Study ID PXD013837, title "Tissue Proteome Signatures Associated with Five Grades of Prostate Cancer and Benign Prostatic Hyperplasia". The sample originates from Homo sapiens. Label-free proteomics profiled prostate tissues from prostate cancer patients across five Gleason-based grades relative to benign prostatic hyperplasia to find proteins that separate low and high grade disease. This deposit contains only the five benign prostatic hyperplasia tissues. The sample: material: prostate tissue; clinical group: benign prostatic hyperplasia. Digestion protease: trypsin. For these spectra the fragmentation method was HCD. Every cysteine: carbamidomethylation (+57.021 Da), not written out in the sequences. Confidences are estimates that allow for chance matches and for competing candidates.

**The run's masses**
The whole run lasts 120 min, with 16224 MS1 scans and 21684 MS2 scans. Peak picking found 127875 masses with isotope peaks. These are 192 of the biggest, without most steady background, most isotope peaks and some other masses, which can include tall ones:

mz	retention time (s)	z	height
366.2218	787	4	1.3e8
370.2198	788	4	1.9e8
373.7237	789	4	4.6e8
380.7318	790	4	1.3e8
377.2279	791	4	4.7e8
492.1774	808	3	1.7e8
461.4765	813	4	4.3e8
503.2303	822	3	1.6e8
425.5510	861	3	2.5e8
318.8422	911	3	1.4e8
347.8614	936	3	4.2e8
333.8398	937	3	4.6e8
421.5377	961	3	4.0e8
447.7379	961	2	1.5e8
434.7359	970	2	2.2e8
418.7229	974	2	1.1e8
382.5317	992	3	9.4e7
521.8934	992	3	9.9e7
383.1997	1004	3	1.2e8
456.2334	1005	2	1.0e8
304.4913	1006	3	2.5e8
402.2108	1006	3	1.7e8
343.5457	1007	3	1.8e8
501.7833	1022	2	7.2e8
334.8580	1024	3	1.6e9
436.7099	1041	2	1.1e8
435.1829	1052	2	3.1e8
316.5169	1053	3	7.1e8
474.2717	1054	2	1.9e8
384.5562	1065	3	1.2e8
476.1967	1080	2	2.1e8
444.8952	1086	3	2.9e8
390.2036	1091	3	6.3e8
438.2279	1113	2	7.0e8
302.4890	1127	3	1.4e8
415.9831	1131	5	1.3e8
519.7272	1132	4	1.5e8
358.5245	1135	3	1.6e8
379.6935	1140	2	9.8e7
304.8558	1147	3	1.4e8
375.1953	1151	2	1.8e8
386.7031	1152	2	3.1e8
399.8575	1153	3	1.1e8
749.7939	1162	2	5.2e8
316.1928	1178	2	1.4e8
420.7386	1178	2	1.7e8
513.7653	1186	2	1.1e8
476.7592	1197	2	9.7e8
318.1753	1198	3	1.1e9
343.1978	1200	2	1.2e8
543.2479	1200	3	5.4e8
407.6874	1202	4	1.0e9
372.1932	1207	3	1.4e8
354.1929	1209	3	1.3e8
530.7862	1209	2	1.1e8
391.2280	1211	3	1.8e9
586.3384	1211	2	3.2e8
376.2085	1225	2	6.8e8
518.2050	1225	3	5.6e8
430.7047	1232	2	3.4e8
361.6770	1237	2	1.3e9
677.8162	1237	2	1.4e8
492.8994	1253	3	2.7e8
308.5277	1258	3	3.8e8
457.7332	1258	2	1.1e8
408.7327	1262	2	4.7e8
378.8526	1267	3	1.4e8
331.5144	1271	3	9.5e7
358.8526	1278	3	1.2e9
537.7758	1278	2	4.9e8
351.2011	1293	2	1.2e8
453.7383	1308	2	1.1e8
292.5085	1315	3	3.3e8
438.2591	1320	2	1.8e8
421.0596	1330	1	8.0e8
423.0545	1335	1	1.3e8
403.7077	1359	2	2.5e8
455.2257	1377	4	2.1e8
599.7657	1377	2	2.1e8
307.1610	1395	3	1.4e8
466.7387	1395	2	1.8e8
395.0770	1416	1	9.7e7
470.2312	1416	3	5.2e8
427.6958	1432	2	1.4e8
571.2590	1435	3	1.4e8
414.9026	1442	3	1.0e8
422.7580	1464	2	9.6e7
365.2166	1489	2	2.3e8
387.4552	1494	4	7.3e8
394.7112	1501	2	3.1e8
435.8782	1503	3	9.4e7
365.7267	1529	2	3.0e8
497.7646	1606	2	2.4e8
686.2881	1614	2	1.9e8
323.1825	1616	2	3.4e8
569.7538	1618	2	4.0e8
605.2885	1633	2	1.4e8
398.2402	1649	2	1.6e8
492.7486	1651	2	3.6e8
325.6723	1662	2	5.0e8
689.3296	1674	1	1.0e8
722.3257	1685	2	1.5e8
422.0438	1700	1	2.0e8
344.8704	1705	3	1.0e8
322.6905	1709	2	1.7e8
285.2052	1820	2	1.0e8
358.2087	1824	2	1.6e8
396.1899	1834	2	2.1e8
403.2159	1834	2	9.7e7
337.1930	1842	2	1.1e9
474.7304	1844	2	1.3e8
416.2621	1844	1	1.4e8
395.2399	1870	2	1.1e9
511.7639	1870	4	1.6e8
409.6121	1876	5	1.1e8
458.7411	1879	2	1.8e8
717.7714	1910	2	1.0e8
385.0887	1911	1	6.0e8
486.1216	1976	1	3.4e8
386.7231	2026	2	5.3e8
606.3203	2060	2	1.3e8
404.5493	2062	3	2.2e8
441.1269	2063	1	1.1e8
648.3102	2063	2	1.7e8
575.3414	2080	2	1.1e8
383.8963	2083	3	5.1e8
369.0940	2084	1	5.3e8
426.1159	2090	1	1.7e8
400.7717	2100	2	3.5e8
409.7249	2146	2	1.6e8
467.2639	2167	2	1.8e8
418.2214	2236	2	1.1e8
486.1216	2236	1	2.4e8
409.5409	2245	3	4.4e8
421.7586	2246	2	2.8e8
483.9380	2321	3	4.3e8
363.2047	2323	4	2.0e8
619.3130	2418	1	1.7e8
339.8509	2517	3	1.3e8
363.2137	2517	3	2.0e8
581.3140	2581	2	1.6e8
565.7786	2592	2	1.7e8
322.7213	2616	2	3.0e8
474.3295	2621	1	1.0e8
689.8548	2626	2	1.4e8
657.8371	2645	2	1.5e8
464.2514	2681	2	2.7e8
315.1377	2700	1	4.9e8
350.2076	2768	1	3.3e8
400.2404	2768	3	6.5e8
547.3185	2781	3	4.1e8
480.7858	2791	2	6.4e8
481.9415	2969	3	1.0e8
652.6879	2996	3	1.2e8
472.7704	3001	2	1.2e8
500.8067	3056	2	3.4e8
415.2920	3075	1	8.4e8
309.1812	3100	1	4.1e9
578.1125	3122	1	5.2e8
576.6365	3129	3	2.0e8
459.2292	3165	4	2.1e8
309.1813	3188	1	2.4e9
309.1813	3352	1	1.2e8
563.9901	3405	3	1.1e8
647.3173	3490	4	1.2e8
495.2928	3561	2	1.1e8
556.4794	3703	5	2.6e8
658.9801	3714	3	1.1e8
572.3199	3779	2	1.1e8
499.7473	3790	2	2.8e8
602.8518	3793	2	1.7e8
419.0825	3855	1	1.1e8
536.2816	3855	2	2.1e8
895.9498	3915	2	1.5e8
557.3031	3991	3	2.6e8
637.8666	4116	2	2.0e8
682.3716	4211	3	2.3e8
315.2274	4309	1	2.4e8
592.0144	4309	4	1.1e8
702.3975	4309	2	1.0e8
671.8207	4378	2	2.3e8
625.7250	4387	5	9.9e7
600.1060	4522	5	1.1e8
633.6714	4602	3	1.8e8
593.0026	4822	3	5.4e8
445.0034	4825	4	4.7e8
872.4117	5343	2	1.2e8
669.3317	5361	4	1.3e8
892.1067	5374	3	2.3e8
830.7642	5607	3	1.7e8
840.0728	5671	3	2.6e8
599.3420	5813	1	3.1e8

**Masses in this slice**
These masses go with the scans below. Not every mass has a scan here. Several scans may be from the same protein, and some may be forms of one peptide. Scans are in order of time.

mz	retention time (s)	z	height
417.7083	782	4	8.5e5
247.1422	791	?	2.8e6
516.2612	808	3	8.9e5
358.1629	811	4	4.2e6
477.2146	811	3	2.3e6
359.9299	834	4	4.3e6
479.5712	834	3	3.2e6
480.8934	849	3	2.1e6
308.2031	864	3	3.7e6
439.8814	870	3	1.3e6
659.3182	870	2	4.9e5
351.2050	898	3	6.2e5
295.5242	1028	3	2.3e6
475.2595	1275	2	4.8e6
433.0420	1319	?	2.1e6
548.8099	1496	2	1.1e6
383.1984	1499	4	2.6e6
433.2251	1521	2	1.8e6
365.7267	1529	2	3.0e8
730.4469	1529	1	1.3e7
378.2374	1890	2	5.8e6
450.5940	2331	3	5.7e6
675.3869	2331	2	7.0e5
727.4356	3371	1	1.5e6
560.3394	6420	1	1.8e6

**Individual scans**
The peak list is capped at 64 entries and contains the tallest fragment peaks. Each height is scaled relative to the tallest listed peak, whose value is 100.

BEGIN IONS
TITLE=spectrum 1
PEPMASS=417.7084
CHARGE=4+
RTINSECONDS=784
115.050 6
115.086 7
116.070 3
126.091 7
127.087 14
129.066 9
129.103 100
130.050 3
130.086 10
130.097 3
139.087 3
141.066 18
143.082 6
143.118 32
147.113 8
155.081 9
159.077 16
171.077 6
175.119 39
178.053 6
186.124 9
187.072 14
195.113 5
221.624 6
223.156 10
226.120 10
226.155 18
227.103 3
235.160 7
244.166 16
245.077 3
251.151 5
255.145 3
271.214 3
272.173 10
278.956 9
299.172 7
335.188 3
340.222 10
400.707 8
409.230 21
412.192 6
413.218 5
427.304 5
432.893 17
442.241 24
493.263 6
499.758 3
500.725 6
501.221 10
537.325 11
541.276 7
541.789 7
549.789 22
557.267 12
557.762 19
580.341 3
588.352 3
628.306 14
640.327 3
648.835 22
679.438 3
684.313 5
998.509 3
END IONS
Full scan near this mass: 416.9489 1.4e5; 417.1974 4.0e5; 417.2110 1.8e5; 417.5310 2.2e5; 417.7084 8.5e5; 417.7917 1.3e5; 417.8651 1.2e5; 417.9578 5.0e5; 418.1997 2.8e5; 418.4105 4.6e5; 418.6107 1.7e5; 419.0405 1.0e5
Interpretation: GGAGEP[Oxidation]GKNGAKGEP[Oxidation]GPR (confidence 40%)
Protein: Collagen alpha-1(III) chain (COL3A1, P02461), if the peptide is right
Peak labels: y1 175.12, y2 272.17, y4 442.24, y4++ 221.62, y6 628.31, y10 998.51, y10++ 499.76, y13++ 648.84, y13+++ 432.89, b2 115.05, y2-NH3 255.15, y13-NH3++ 640.33, b10-H2O++ 412.19, internal P[Oxidation]GK 299.17, internal P[Oxidation]GKN 413.22, internal P[Oxidation]GKNGA 541.28

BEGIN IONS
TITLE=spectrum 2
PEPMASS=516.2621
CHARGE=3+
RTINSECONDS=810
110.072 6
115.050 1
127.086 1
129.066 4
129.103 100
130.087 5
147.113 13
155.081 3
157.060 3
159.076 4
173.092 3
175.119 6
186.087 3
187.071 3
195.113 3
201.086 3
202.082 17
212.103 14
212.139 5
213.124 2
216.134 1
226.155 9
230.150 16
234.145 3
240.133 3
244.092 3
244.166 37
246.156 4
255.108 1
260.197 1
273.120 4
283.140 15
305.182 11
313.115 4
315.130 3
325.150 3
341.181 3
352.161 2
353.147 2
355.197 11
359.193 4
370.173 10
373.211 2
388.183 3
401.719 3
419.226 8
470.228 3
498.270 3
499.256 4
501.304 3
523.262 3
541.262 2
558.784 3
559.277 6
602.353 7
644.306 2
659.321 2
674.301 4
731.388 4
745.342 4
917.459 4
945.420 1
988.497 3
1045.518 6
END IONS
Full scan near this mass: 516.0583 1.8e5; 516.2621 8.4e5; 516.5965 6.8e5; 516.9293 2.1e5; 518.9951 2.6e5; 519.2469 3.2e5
Interpretation: TKSNAGADAETKEPK (confidence 99%)
Protein: Acrosomal protein KIAA1210 (KIAA1210, Q9ULL0)
Peak labels: y1 147.11, y2 244.17, y3 373.21, y4 501.30, y5 602.35, y6 731.39, y7++ 401.72, y8 917.46, y9 988.50, y10 1045.52, y10++ 523.26, y11++ 558.78, y13++ 659.32, b2 230.15, b8 745.34, b10 945.42, y1-H2O 129.10, y1-NH3 130.09, y2-H2O 226.16, y3-H2O 355.20, b2-H2O 212.14, b2-NH3 213.12, internal GAD 244.09, internal SNA-H2O 255.11, internal SNA 273.12, internal AGAD 315.13, internal ETK-H2O 341.18, internal ETK 359.19

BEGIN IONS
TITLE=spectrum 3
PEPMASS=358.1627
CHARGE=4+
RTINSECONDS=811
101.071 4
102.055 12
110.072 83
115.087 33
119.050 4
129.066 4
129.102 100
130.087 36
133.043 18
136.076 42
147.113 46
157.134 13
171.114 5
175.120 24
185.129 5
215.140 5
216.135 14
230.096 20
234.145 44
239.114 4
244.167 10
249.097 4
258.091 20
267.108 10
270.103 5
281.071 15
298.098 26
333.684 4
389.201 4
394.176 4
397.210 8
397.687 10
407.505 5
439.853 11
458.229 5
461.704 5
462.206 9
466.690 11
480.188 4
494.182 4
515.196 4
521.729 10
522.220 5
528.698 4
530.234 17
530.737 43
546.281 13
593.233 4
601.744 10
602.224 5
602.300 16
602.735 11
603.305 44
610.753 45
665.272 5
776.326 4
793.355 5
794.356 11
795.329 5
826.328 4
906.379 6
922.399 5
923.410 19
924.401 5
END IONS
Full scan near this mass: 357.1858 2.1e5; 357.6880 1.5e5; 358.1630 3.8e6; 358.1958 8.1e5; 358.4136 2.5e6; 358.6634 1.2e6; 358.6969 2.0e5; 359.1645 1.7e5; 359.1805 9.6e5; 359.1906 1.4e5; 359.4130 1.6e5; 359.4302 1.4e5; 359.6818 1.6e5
Interpretation: LPCHENRECSK (confidence 99%)
Protein: Isoform C of Fibulin-1 (FBLN1, P23142-4)
Peak labels: y1 147.11, y2 234.15, y3 394.18, y6 793.36, y7 922.40, y7++ 461.70, y8++ 530.23, y1-H2O 129.10, y1-NH3 130.09, y2-H2O 216.14, y6-NH3 776.33, y8-NH3++ 521.73, y9-NH3++ 601.74, imm(E) 102.06, imm(H) 110.07, imm(C(cam)) 133.04

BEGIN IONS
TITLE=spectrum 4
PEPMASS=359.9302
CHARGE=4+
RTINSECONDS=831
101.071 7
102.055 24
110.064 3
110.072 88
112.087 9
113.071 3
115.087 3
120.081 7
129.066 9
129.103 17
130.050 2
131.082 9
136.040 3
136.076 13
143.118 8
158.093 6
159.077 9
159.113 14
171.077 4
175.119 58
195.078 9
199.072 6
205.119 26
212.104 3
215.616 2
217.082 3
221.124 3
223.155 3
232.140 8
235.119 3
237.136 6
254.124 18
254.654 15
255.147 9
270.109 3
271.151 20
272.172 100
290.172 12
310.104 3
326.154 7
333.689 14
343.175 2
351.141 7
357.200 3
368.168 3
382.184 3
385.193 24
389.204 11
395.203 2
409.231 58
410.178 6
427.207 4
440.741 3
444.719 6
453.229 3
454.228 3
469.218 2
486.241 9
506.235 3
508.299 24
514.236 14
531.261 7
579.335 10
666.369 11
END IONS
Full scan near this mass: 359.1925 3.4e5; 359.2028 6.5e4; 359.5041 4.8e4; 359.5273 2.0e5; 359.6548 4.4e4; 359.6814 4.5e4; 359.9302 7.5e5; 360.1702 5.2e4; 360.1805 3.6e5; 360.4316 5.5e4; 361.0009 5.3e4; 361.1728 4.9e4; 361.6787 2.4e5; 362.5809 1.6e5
Interpretation: NRNEQESAVHPR (confidence 99%)
Protein: Drebrin-like protein (DBNL, Q9UJU6)
Peak labels: y1 175.12, y2 272.17, y3 409.23, y3++ 205.12, y4 508.30, y4++ 254.65, y5 579.34, y5++ 290.17, y6 666.37, y6++ 333.69, b2 271.15, b3 385.19, b4 514.24, y1-NH3 158.09, y2-NH3 255.15, y7-H2O++ 389.20, y8-H2O++ 453.23, b2-NH3 254.12, b3-NH3 368.17, a3 357.20, a4 486.24, internal SA-CO 131.08, internal SA 159.08, internal ES-H2O 199.07, internal ES 217.08, internal HP 235.12, internal VH 237.14, internal SAVH 395.20, imm(Q) 101.07, imm(E) 102.06, imm(H) 110.07, imm(R-NH3) 112.09

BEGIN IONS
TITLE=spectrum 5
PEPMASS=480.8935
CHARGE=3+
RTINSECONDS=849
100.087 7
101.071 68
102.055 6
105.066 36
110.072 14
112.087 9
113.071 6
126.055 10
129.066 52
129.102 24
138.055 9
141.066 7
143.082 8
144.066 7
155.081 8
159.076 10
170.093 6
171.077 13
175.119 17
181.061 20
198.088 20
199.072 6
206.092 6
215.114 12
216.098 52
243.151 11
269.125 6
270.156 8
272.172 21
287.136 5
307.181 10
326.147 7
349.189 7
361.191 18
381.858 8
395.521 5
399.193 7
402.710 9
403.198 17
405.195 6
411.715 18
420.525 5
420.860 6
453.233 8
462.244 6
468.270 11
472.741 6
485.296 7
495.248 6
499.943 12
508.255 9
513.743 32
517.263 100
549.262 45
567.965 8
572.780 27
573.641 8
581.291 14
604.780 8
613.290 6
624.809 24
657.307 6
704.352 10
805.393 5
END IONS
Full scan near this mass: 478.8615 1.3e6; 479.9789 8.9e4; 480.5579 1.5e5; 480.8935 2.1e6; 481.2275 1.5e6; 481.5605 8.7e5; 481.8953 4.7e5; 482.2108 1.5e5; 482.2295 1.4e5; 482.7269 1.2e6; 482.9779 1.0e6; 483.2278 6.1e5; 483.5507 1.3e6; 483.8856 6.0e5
Interpretation: no confident match

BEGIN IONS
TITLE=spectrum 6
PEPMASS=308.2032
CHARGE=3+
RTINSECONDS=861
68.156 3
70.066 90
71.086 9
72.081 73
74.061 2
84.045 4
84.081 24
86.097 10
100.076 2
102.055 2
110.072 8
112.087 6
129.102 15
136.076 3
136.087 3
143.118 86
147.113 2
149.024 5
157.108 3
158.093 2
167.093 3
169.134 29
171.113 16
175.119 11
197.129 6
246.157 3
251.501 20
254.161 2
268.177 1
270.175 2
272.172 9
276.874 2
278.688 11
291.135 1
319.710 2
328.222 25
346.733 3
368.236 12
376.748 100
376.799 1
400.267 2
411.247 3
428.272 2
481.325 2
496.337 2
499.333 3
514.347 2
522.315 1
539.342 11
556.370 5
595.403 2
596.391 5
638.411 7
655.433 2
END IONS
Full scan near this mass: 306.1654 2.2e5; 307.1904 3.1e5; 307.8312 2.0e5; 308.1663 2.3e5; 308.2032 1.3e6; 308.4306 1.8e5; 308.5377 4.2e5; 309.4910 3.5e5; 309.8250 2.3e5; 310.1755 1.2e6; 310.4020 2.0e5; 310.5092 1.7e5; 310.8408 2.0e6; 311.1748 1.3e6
Interpretation: AVPVKRPR (confidence 99%)
Protein: RNA-binding protein Raly (RALY, Q9UKM9)
Peak labels: y1 175.12, y2 272.17, y3 428.27, y4 556.37, y4++ 278.69, y5 655.43, y5++ 328.22, y6++ 376.75, y6+++ 251.50, b2 171.11, y1-H2O 157.11, y1-NH3 158.09, y2-H2O 254.16, y3-NH3 411.25, y4-NH3 539.34, y4-NH3++ 270.18, y5-NH3 638.41, y5-NH3++ 319.71, y6-NH3++ 368.24, a2 143.12, internal VP-CO 169.13, internal VP 197.13, internal PVKR 481.33, imm(P) 70.07, imm(V) 72.08, imm(K-NH3) 84.08, imm(R-NH3) 112.09

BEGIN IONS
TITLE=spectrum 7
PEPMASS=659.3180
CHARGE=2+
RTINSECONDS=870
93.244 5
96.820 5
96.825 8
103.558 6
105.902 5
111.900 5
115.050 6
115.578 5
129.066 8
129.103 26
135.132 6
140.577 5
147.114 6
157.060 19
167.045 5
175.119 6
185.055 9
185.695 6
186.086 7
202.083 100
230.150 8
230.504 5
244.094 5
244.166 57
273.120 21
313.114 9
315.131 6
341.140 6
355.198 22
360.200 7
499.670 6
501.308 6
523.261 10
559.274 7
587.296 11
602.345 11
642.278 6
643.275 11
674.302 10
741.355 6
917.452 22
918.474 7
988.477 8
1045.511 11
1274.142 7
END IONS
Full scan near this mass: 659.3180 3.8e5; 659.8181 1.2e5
Relative to scan 2, this peptide measures about 229.14 Da lighter. The peaks in common include that scan's y1, y2, y4, y5, y8, y9, y10 and y10++.
Interpretation: SNAGADAETKEPK (confidence 99%)
Protein: Acrosomal protein KIAA1210 (KIAA1210, Q9ULL0)
Peak labels: y1 147.11, y2 244.17, y4 501.31, y5 602.35, y8 917.45, y9 988.48, y10 1045.51, y10++ 523.26, b2 202.08, b3 273.12, y1-H2O 129.10, y3-H2O 355.20, b2-NH3 185.06, b4-NH3 313.11, internal AG 129.07, internal NA 186.09, internal TK 230.15, internal GAD 244.09, internal AGAD 315.13

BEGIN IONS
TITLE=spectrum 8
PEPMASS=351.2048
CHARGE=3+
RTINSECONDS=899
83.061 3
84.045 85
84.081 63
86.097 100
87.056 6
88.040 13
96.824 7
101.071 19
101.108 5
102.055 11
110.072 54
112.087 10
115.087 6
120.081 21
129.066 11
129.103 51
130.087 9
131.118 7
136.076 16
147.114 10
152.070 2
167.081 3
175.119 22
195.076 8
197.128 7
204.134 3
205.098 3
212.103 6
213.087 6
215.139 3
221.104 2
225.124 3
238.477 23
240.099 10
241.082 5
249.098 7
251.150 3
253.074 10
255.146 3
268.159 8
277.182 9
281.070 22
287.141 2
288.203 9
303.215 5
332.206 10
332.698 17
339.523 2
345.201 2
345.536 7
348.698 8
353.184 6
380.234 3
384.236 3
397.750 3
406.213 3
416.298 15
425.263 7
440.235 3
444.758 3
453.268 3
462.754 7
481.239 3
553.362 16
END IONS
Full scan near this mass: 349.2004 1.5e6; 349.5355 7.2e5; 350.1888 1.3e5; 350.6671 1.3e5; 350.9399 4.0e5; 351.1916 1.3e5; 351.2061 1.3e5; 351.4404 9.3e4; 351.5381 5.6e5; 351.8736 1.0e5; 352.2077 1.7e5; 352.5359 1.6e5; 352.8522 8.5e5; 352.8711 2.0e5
Interpretation: QEIQHLRK (confidence 99%)
Protein: Sarcolemmal membrane-associated protein (SLMAP, Q14BN4)
Peak labels: y1 147.11, y2 303.22, y3 416.30, y4 553.36, y4++ 277.18, y6++ 397.75, y1-H2O 129.10, y1-NH3 130.09, y5-NH3++ 332.70, y7-H2O++ 453.27, b2-H2O 240.10, b2-NH3 241.08, b3-H2O 353.18, b4-H2O 481.24, a1 101.07, prec-H2O+++ 345.20, prec-NH3+++ 345.54, imm(E-H2O) 84.05, imm(K-NH3) 84.08, imm(L/I) 86.10, imm(K) 101.11, imm(E) 102.06, imm(H) 110.07, imm(R-NH3) 112.09

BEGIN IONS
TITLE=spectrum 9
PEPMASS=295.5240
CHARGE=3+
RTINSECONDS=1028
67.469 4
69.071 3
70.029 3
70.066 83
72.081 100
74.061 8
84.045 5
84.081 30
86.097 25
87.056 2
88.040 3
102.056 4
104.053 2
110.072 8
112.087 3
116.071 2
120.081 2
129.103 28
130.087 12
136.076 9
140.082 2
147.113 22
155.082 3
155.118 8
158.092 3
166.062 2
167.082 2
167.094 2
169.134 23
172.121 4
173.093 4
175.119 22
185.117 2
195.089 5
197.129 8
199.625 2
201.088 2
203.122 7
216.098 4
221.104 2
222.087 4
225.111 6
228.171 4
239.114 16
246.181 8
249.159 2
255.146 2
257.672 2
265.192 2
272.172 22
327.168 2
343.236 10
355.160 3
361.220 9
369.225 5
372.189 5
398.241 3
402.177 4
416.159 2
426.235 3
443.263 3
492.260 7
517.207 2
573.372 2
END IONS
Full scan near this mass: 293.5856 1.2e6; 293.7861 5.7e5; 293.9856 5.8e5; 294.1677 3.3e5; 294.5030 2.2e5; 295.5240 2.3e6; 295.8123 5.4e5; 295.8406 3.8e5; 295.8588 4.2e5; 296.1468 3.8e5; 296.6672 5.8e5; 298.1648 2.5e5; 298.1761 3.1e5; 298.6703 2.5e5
Interpretation: VKTNVPVK (confidence 90%)
Protein: RNA-binding protein Raly (RALY, Q9UKM9)
Peak labels: y1 147.11, y1++ 74.06, y2 246.18, y3 343.24, y3++ 172.12, b2 228.17, b4 443.26, y1-H2O 129.10, y1-NH3 130.09, b4-NH3 426.24, b7-NH3++ 361.22, internal VP-CO 169.13, internal VP 197.13, internal TN 216.10, imm(P) 70.07, imm(V) 72.08, imm(K-NH3) 84.08, imm(N) 87.06

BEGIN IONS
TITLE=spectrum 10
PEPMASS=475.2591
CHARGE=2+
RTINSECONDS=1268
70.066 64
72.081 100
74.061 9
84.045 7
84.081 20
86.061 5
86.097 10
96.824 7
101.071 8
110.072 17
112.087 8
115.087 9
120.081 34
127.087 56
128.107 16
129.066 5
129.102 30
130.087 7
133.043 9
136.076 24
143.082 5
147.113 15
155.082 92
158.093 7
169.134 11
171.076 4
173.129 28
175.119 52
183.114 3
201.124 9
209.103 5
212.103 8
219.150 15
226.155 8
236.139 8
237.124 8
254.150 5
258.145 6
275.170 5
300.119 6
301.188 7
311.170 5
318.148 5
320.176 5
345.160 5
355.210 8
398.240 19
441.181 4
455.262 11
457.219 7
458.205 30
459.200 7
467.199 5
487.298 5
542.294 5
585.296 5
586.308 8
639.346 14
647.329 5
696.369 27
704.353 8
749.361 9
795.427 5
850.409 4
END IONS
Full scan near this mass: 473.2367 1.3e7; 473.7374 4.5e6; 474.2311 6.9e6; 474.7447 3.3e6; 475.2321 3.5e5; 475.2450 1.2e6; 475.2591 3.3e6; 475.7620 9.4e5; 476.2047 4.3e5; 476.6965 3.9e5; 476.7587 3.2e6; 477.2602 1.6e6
Interpretation: GPVGPSGPPGK (confidence 99%)
Protein: Collagen alpha-1(III) chain (COL3A1, P02461)
Peak labels: y1 147.11, y3 301.19, y4 398.24, y5 455.26, y6 542.29, y7 639.35, y7++ 320.18, y8 696.37, b2 155.08, b3 254.15, b4 311.17, y1-H2O 129.10, y1-NH3 130.09, b3-H2O 236.14, a2 127.09, a3 226.16, imm(P) 70.07, imm(V) 72.08, imm(K-NH3) 84.08

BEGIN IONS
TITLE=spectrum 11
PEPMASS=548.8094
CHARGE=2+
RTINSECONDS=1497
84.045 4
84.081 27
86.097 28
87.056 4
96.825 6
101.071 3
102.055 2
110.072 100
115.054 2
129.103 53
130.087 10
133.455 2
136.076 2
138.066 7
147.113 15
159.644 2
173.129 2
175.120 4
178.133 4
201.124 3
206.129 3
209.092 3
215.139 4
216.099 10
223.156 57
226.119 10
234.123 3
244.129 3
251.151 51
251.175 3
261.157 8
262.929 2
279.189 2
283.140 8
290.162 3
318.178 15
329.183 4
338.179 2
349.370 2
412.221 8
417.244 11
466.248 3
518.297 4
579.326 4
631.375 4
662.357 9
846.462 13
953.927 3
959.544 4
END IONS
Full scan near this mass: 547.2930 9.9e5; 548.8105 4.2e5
Interpretation: HLSQLTVGNK (confidence 99%)
Protein: Acrosomal protein KIAA1210 (KIAA1210, Q9ULL0)
Peak labels: y1 147.11, y2 261.16, y3 318.18, y4 417.24, y5 518.30, y6 631.38, y8 846.46, y9 959.54, b2 251.15, b3 338.18, b4 466.25, b5 579.33, b5++ 290.16, y1-H2O 129.10, y1-NH3 130.09, y2-NH3 244.13, b6-H2O 662.36, a2 223.16, internal LS-CO 173.13, internal LS 201.12, internal LT 215.14, internal SQ 216.10, internal LSQ 329.18, imm(Q-NH3) 84.05, imm(K-NH3) 84.08, imm(L/I) 86.10, imm(N) 87.06, imm(Q) 101.07, imm(H) 110.07

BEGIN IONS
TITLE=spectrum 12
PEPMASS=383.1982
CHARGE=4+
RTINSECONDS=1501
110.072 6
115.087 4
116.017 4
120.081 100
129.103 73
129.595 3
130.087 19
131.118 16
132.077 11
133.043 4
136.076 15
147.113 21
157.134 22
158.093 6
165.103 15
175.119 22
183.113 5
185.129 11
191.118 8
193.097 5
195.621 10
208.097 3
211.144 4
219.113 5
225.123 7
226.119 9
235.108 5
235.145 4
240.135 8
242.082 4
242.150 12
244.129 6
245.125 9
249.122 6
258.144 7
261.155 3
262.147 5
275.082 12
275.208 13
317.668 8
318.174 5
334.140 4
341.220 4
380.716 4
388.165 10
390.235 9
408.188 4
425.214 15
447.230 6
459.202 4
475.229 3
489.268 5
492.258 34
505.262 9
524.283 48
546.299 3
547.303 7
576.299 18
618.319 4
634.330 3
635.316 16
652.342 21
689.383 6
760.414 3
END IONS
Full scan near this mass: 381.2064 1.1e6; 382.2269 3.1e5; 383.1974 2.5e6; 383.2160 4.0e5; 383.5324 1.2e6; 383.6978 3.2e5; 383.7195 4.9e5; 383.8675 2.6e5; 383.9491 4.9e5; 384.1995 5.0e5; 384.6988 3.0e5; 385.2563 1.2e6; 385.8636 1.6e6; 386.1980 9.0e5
Interpretation: IPERGQCIIN[Deamidated]SNK (confidence 80%) or IPERGQCIINSN[Deamidated]K (confidence 15%)
The doubt is over which residue is modified.
Protein: Afamin (AFM, P43652)
Peak labels under the best match: y1 147.11, y2 261.16, y5 576.30, y6 689.38, y7++ 425.21, b2 211.14, b11++ 635.32, y1-H2O 129.10, y1-NH3 130.09, y2-NH3 244.13, b4-NH3++ 240.14, imm(C(cam)) 133.04

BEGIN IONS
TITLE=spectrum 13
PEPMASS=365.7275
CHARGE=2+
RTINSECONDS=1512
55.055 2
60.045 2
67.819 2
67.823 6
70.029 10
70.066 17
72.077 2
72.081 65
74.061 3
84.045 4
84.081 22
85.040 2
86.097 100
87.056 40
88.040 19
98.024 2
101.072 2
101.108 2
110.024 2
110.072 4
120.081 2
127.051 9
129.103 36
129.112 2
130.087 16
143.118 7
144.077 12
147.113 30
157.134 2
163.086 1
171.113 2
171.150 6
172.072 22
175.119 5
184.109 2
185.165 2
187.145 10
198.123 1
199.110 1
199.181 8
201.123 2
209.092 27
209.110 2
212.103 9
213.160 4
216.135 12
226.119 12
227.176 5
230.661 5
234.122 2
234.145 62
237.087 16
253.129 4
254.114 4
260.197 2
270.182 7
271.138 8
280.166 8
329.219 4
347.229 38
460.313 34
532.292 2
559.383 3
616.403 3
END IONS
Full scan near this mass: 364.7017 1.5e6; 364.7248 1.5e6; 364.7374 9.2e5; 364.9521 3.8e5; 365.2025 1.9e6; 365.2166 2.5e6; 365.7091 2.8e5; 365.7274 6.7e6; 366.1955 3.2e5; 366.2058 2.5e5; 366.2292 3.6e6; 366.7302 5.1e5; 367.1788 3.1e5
Interpretation: NGVILSK (confidence 99%)
Protein: Transgelin (TAGLN, Q01995)
Peak labels: y1 147.11, y2 234.15, y3 347.23, y4 460.31, y4++ 230.66, y5 559.38, y6 616.40, b2 172.07, b3 271.14, y1-H2O 129.10, y1-NH3 130.09, y2-H2O 216.14, y3-H2O 329.22, b3-H2O 253.13, b3-NH3 254.11, a1 87.06, a2 144.08, internal VI-CO 185.17, internal IL-CO 199.18, internal LS 201.12, internal VI 213.16, internal IL 227.18, internal GVI 270.18, imm(S) 60.05, imm(V) 72.08, imm(K-NH3) 84.08, imm(L/I) 86.10, imm(K) 101.11

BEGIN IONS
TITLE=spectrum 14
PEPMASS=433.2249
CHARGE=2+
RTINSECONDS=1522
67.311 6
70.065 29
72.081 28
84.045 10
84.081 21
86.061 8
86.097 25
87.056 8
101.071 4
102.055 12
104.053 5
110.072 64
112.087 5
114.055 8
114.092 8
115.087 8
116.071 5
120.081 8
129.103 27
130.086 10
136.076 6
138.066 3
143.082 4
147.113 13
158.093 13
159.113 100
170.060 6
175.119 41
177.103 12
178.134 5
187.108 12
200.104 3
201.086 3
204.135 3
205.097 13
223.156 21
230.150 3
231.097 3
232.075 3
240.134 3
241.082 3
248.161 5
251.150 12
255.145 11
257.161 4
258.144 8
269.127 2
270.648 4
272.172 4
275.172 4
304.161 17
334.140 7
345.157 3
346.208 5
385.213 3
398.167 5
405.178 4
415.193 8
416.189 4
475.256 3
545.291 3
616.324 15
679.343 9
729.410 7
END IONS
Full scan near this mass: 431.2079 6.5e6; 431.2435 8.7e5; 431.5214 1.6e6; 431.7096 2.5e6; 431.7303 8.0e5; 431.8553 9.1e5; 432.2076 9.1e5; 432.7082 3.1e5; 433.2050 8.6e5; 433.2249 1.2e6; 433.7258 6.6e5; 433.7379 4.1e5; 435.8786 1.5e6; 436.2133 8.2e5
Interpretation: SVGFEAQK (confidence 98%)
Protein: Acrosomal protein KIAA1210 (KIAA1210, Q9ULL0)
Peak labels: y1 147.11, y2 275.17, y3 346.21, y4 475.26, y6 679.34, b2 187.11, y1-H2O 129.10, y1-NH3 130.09, y2-H2O 257.16, y2-NH3 258.14, a2 159.11, internal GFE 334.14, internal GFEA 405.18, imm(V) 72.08, imm(E-H2O) 84.05, imm(K-NH3) 84.08, imm(Q) 101.07, imm(E) 102.06, imm(F) 120.08

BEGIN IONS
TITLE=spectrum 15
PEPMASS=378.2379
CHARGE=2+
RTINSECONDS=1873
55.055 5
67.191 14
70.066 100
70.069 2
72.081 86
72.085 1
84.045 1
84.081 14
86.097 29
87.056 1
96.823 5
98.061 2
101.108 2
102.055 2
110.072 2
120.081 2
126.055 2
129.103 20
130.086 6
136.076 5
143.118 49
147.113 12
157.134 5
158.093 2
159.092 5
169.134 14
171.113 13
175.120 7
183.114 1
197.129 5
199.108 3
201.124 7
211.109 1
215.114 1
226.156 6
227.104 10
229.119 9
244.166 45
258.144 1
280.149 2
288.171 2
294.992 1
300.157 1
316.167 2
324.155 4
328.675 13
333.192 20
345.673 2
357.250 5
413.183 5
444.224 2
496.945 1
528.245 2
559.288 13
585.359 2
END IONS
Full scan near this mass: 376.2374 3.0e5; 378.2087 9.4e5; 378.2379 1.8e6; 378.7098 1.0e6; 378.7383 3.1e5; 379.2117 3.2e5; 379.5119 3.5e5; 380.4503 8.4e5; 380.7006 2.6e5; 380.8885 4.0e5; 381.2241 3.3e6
Interpretation: AVEVLPK (confidence 65%)
Protein: Gelsolin (GSN, P06396), if the peptide is right
Peak labels: y1 147.11, y2 244.17, y3 357.25, y5 585.36, b2 171.11, b3 300.16, y1-H2O 129.10, y1-NH3 130.09, y2-H2O 226.16, a2 143.12, internal VE-CO 201.12, internal VE-H2O 211.11, internal VE 229.12, imm(P) 70.07, imm(V) 72.08, imm(E-H2O) 84.05, imm(K-NH3) 84.08, imm(L/I) 86.10, imm(K) 101.11, imm(E) 102.06

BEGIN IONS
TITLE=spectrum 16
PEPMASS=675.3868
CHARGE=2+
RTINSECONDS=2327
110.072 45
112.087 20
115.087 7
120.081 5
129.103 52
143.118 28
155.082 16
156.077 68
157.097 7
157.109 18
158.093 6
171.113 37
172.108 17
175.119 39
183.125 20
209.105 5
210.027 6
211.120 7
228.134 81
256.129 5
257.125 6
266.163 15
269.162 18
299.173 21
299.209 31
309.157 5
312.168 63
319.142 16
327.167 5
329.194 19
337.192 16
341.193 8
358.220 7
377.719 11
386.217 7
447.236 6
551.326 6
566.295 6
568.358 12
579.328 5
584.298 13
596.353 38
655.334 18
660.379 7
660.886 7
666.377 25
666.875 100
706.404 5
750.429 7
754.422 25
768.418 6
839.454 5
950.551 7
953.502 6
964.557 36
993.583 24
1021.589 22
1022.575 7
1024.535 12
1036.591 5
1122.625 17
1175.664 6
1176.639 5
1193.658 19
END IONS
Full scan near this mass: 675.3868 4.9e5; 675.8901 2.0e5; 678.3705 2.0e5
Interpretation: RASAPLPGLSAPGR (confidence 99%)
Protein: Heat shock protein beta-6 (HSPB6, O14558)
Peak labels: y1 175.12, y3 329.19, y8 754.42, y8++ 377.72, y10 964.56, y12 1122.63, y13 1193.66, b4 386.22, b6 596.35, b8 750.43, b10 950.55, b11 1021.59, b13 1175.66, y1-H2O 157.11, y1-NH3 158.09, y3-NH3 312.17, y13-NH3 1176.64, b2-NH3 211.12, b6-NH3 579.33, a4 358.22, a6 568.36, a11 993.58, prec-H2O++ 666.38, prec-NH3++ 666.88, internal SAP 256.13, internal ASAP 327.17, imm(R-NH3) 112.09

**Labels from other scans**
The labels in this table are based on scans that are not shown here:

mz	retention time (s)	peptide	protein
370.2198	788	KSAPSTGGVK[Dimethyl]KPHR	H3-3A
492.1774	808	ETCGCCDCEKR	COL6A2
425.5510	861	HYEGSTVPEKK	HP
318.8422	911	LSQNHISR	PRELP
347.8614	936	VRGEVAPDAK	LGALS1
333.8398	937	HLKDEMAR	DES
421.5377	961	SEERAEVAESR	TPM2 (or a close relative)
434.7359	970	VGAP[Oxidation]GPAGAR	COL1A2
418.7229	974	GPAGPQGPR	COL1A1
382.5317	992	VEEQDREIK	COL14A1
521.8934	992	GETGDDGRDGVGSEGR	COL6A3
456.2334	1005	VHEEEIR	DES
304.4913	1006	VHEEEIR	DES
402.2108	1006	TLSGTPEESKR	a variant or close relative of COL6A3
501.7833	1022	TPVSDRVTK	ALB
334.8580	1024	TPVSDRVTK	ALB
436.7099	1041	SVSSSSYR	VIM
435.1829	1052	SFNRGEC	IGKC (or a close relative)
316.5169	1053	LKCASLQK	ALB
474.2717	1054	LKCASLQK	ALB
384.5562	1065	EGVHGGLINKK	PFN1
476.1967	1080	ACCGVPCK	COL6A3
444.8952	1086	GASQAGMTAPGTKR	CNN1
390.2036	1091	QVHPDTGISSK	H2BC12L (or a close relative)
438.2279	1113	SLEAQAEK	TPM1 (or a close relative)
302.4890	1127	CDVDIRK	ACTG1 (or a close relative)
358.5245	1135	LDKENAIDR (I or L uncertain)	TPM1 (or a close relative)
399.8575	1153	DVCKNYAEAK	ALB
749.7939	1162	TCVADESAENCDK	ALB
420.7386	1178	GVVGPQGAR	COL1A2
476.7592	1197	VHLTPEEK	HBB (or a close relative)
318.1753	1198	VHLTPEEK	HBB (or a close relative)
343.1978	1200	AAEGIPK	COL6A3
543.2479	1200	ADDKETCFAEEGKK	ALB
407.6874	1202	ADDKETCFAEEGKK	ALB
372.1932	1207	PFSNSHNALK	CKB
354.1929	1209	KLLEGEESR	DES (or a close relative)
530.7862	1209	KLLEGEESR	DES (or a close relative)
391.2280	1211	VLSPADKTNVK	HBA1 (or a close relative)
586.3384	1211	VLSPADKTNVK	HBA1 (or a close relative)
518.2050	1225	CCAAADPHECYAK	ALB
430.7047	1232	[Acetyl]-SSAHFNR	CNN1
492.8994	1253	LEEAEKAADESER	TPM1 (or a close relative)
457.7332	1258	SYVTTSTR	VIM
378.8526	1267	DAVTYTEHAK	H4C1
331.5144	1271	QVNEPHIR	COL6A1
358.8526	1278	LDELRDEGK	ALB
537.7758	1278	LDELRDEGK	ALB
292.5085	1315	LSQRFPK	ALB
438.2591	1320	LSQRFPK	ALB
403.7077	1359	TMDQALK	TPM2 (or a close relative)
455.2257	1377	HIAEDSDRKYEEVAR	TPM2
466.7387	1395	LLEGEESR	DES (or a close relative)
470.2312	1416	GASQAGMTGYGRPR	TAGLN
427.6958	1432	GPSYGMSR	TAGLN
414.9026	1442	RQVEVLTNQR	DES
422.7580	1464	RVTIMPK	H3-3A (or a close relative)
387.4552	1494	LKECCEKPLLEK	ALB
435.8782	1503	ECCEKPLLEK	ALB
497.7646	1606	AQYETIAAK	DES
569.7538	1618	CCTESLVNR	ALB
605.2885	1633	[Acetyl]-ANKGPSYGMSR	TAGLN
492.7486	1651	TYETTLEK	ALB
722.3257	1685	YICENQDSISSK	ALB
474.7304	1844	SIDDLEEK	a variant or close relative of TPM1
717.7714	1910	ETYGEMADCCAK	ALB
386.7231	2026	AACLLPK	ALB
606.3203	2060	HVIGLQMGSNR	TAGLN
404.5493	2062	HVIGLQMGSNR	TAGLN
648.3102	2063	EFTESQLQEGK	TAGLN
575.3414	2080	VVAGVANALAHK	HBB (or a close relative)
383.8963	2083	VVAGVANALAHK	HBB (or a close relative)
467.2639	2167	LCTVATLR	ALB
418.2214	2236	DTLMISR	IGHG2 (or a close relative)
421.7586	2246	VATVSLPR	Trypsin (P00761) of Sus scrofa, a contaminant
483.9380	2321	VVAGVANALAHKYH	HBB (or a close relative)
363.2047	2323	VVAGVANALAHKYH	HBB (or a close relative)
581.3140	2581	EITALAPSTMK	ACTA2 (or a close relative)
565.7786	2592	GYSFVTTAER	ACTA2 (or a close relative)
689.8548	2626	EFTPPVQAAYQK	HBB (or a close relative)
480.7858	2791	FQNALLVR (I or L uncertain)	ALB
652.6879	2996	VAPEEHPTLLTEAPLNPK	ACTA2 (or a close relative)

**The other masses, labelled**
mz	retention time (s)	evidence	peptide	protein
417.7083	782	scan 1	GGAGEP[Oxidation]GKNGAKGEP[Oxidation]GPR (only a guess)	COL3A1, if the peptide is right
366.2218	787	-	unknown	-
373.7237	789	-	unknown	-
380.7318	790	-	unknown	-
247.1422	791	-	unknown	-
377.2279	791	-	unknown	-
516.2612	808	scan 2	TKSNAGADAETKEPK	KIAA1210
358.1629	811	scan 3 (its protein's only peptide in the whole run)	LPCHENRECSK	FBLN1 (rests on one peptide)
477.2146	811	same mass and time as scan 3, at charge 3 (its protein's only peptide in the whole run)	LPCHENRECSK	FBLN1 (rests on one peptide)
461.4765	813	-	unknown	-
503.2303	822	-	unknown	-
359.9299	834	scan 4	NRNEQESAVHPR	DBNL
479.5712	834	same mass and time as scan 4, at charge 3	NRNEQESAVHPR	DBNL
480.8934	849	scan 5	unknown	-
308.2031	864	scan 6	AVPVKRPR	RALY
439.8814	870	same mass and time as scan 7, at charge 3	SNAGADAETKEPK	KIAA1210
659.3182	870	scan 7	SNAGADAETKEPK	KIAA1210
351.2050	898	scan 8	QEIQHLRK	SLMAP
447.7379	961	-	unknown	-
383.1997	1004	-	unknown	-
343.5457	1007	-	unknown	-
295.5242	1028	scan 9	VKTNVPVK	RALY
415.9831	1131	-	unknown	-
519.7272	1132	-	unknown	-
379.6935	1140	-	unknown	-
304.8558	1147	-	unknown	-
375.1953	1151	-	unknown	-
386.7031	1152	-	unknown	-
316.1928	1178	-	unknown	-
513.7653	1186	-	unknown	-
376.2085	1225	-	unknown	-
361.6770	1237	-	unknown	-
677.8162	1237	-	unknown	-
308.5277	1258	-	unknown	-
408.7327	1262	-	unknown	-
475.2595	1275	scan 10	GPVGPSGPPGK	COL3A1
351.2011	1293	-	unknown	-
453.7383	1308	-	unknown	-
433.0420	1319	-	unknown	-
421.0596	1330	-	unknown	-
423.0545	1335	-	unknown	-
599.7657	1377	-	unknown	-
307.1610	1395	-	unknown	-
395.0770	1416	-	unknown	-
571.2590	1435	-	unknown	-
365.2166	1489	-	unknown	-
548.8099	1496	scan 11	HLSQLTVGNK	KIAA1210
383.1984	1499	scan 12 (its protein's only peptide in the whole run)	IPERGQCIIN[Deamidated]SNK (site uncertain)	AFM (rests on one peptide)
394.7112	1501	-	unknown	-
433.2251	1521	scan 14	SVGFEAQK	KIAA1210
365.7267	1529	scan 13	NGVILSK	TAGLN
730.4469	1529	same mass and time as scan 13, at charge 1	NGVILSK	TAGLN
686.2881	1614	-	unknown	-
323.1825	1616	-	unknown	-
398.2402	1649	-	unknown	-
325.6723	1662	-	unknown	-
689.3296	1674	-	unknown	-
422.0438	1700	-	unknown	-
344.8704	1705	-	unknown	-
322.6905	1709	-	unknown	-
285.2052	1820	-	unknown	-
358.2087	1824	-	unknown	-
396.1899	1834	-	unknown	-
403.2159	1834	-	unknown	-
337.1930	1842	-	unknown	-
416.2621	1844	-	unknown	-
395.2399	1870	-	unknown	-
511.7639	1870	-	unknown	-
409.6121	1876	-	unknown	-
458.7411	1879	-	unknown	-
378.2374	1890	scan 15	AVEVLPK (uncertain)	GSN, if the peptide is right
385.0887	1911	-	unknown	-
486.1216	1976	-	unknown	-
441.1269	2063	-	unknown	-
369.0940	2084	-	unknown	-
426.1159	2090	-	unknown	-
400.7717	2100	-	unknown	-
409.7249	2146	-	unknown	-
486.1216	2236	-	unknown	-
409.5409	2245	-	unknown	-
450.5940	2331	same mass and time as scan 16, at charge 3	RASAPLPGLSAPGR	HSPB6
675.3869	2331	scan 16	RASAPLPGLSAPGR	HSPB6
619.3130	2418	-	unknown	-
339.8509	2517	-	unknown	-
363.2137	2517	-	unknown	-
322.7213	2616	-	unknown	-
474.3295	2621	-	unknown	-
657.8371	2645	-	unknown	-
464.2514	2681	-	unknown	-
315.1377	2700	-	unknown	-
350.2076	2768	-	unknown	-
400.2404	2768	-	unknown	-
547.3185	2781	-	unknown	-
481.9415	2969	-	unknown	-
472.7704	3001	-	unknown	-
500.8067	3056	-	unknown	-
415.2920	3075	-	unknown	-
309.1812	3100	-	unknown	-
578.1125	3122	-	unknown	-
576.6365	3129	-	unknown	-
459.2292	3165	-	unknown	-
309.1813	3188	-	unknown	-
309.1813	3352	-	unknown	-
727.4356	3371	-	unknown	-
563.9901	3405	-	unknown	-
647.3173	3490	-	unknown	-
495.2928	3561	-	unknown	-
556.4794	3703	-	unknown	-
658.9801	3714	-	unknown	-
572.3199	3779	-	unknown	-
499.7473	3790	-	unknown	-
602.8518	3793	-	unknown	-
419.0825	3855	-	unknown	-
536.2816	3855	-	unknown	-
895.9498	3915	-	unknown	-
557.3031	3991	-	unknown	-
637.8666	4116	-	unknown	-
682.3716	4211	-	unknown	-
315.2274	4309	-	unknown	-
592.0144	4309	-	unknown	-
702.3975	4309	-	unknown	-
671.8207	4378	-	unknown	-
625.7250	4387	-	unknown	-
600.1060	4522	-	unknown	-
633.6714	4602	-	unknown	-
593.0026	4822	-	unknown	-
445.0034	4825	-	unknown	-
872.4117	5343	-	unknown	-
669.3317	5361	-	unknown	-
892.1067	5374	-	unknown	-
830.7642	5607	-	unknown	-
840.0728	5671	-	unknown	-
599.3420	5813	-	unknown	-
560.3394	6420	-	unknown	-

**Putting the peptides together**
- Scans 2, 7, 11 and 14: 4 peptides of Acrosomal protein KIAA1210 (KIAA1210, Q9ULL0). These scans cover residues 1122-1131, 1600-1614 and 1651-1658 of its 1709 residues.
- Scans 6 and 9: 2 peptides of RNA-binding protein Raly (RALY, Q9UKM9). These scans cover residues 142-149 and 158-165 of its 306 residues.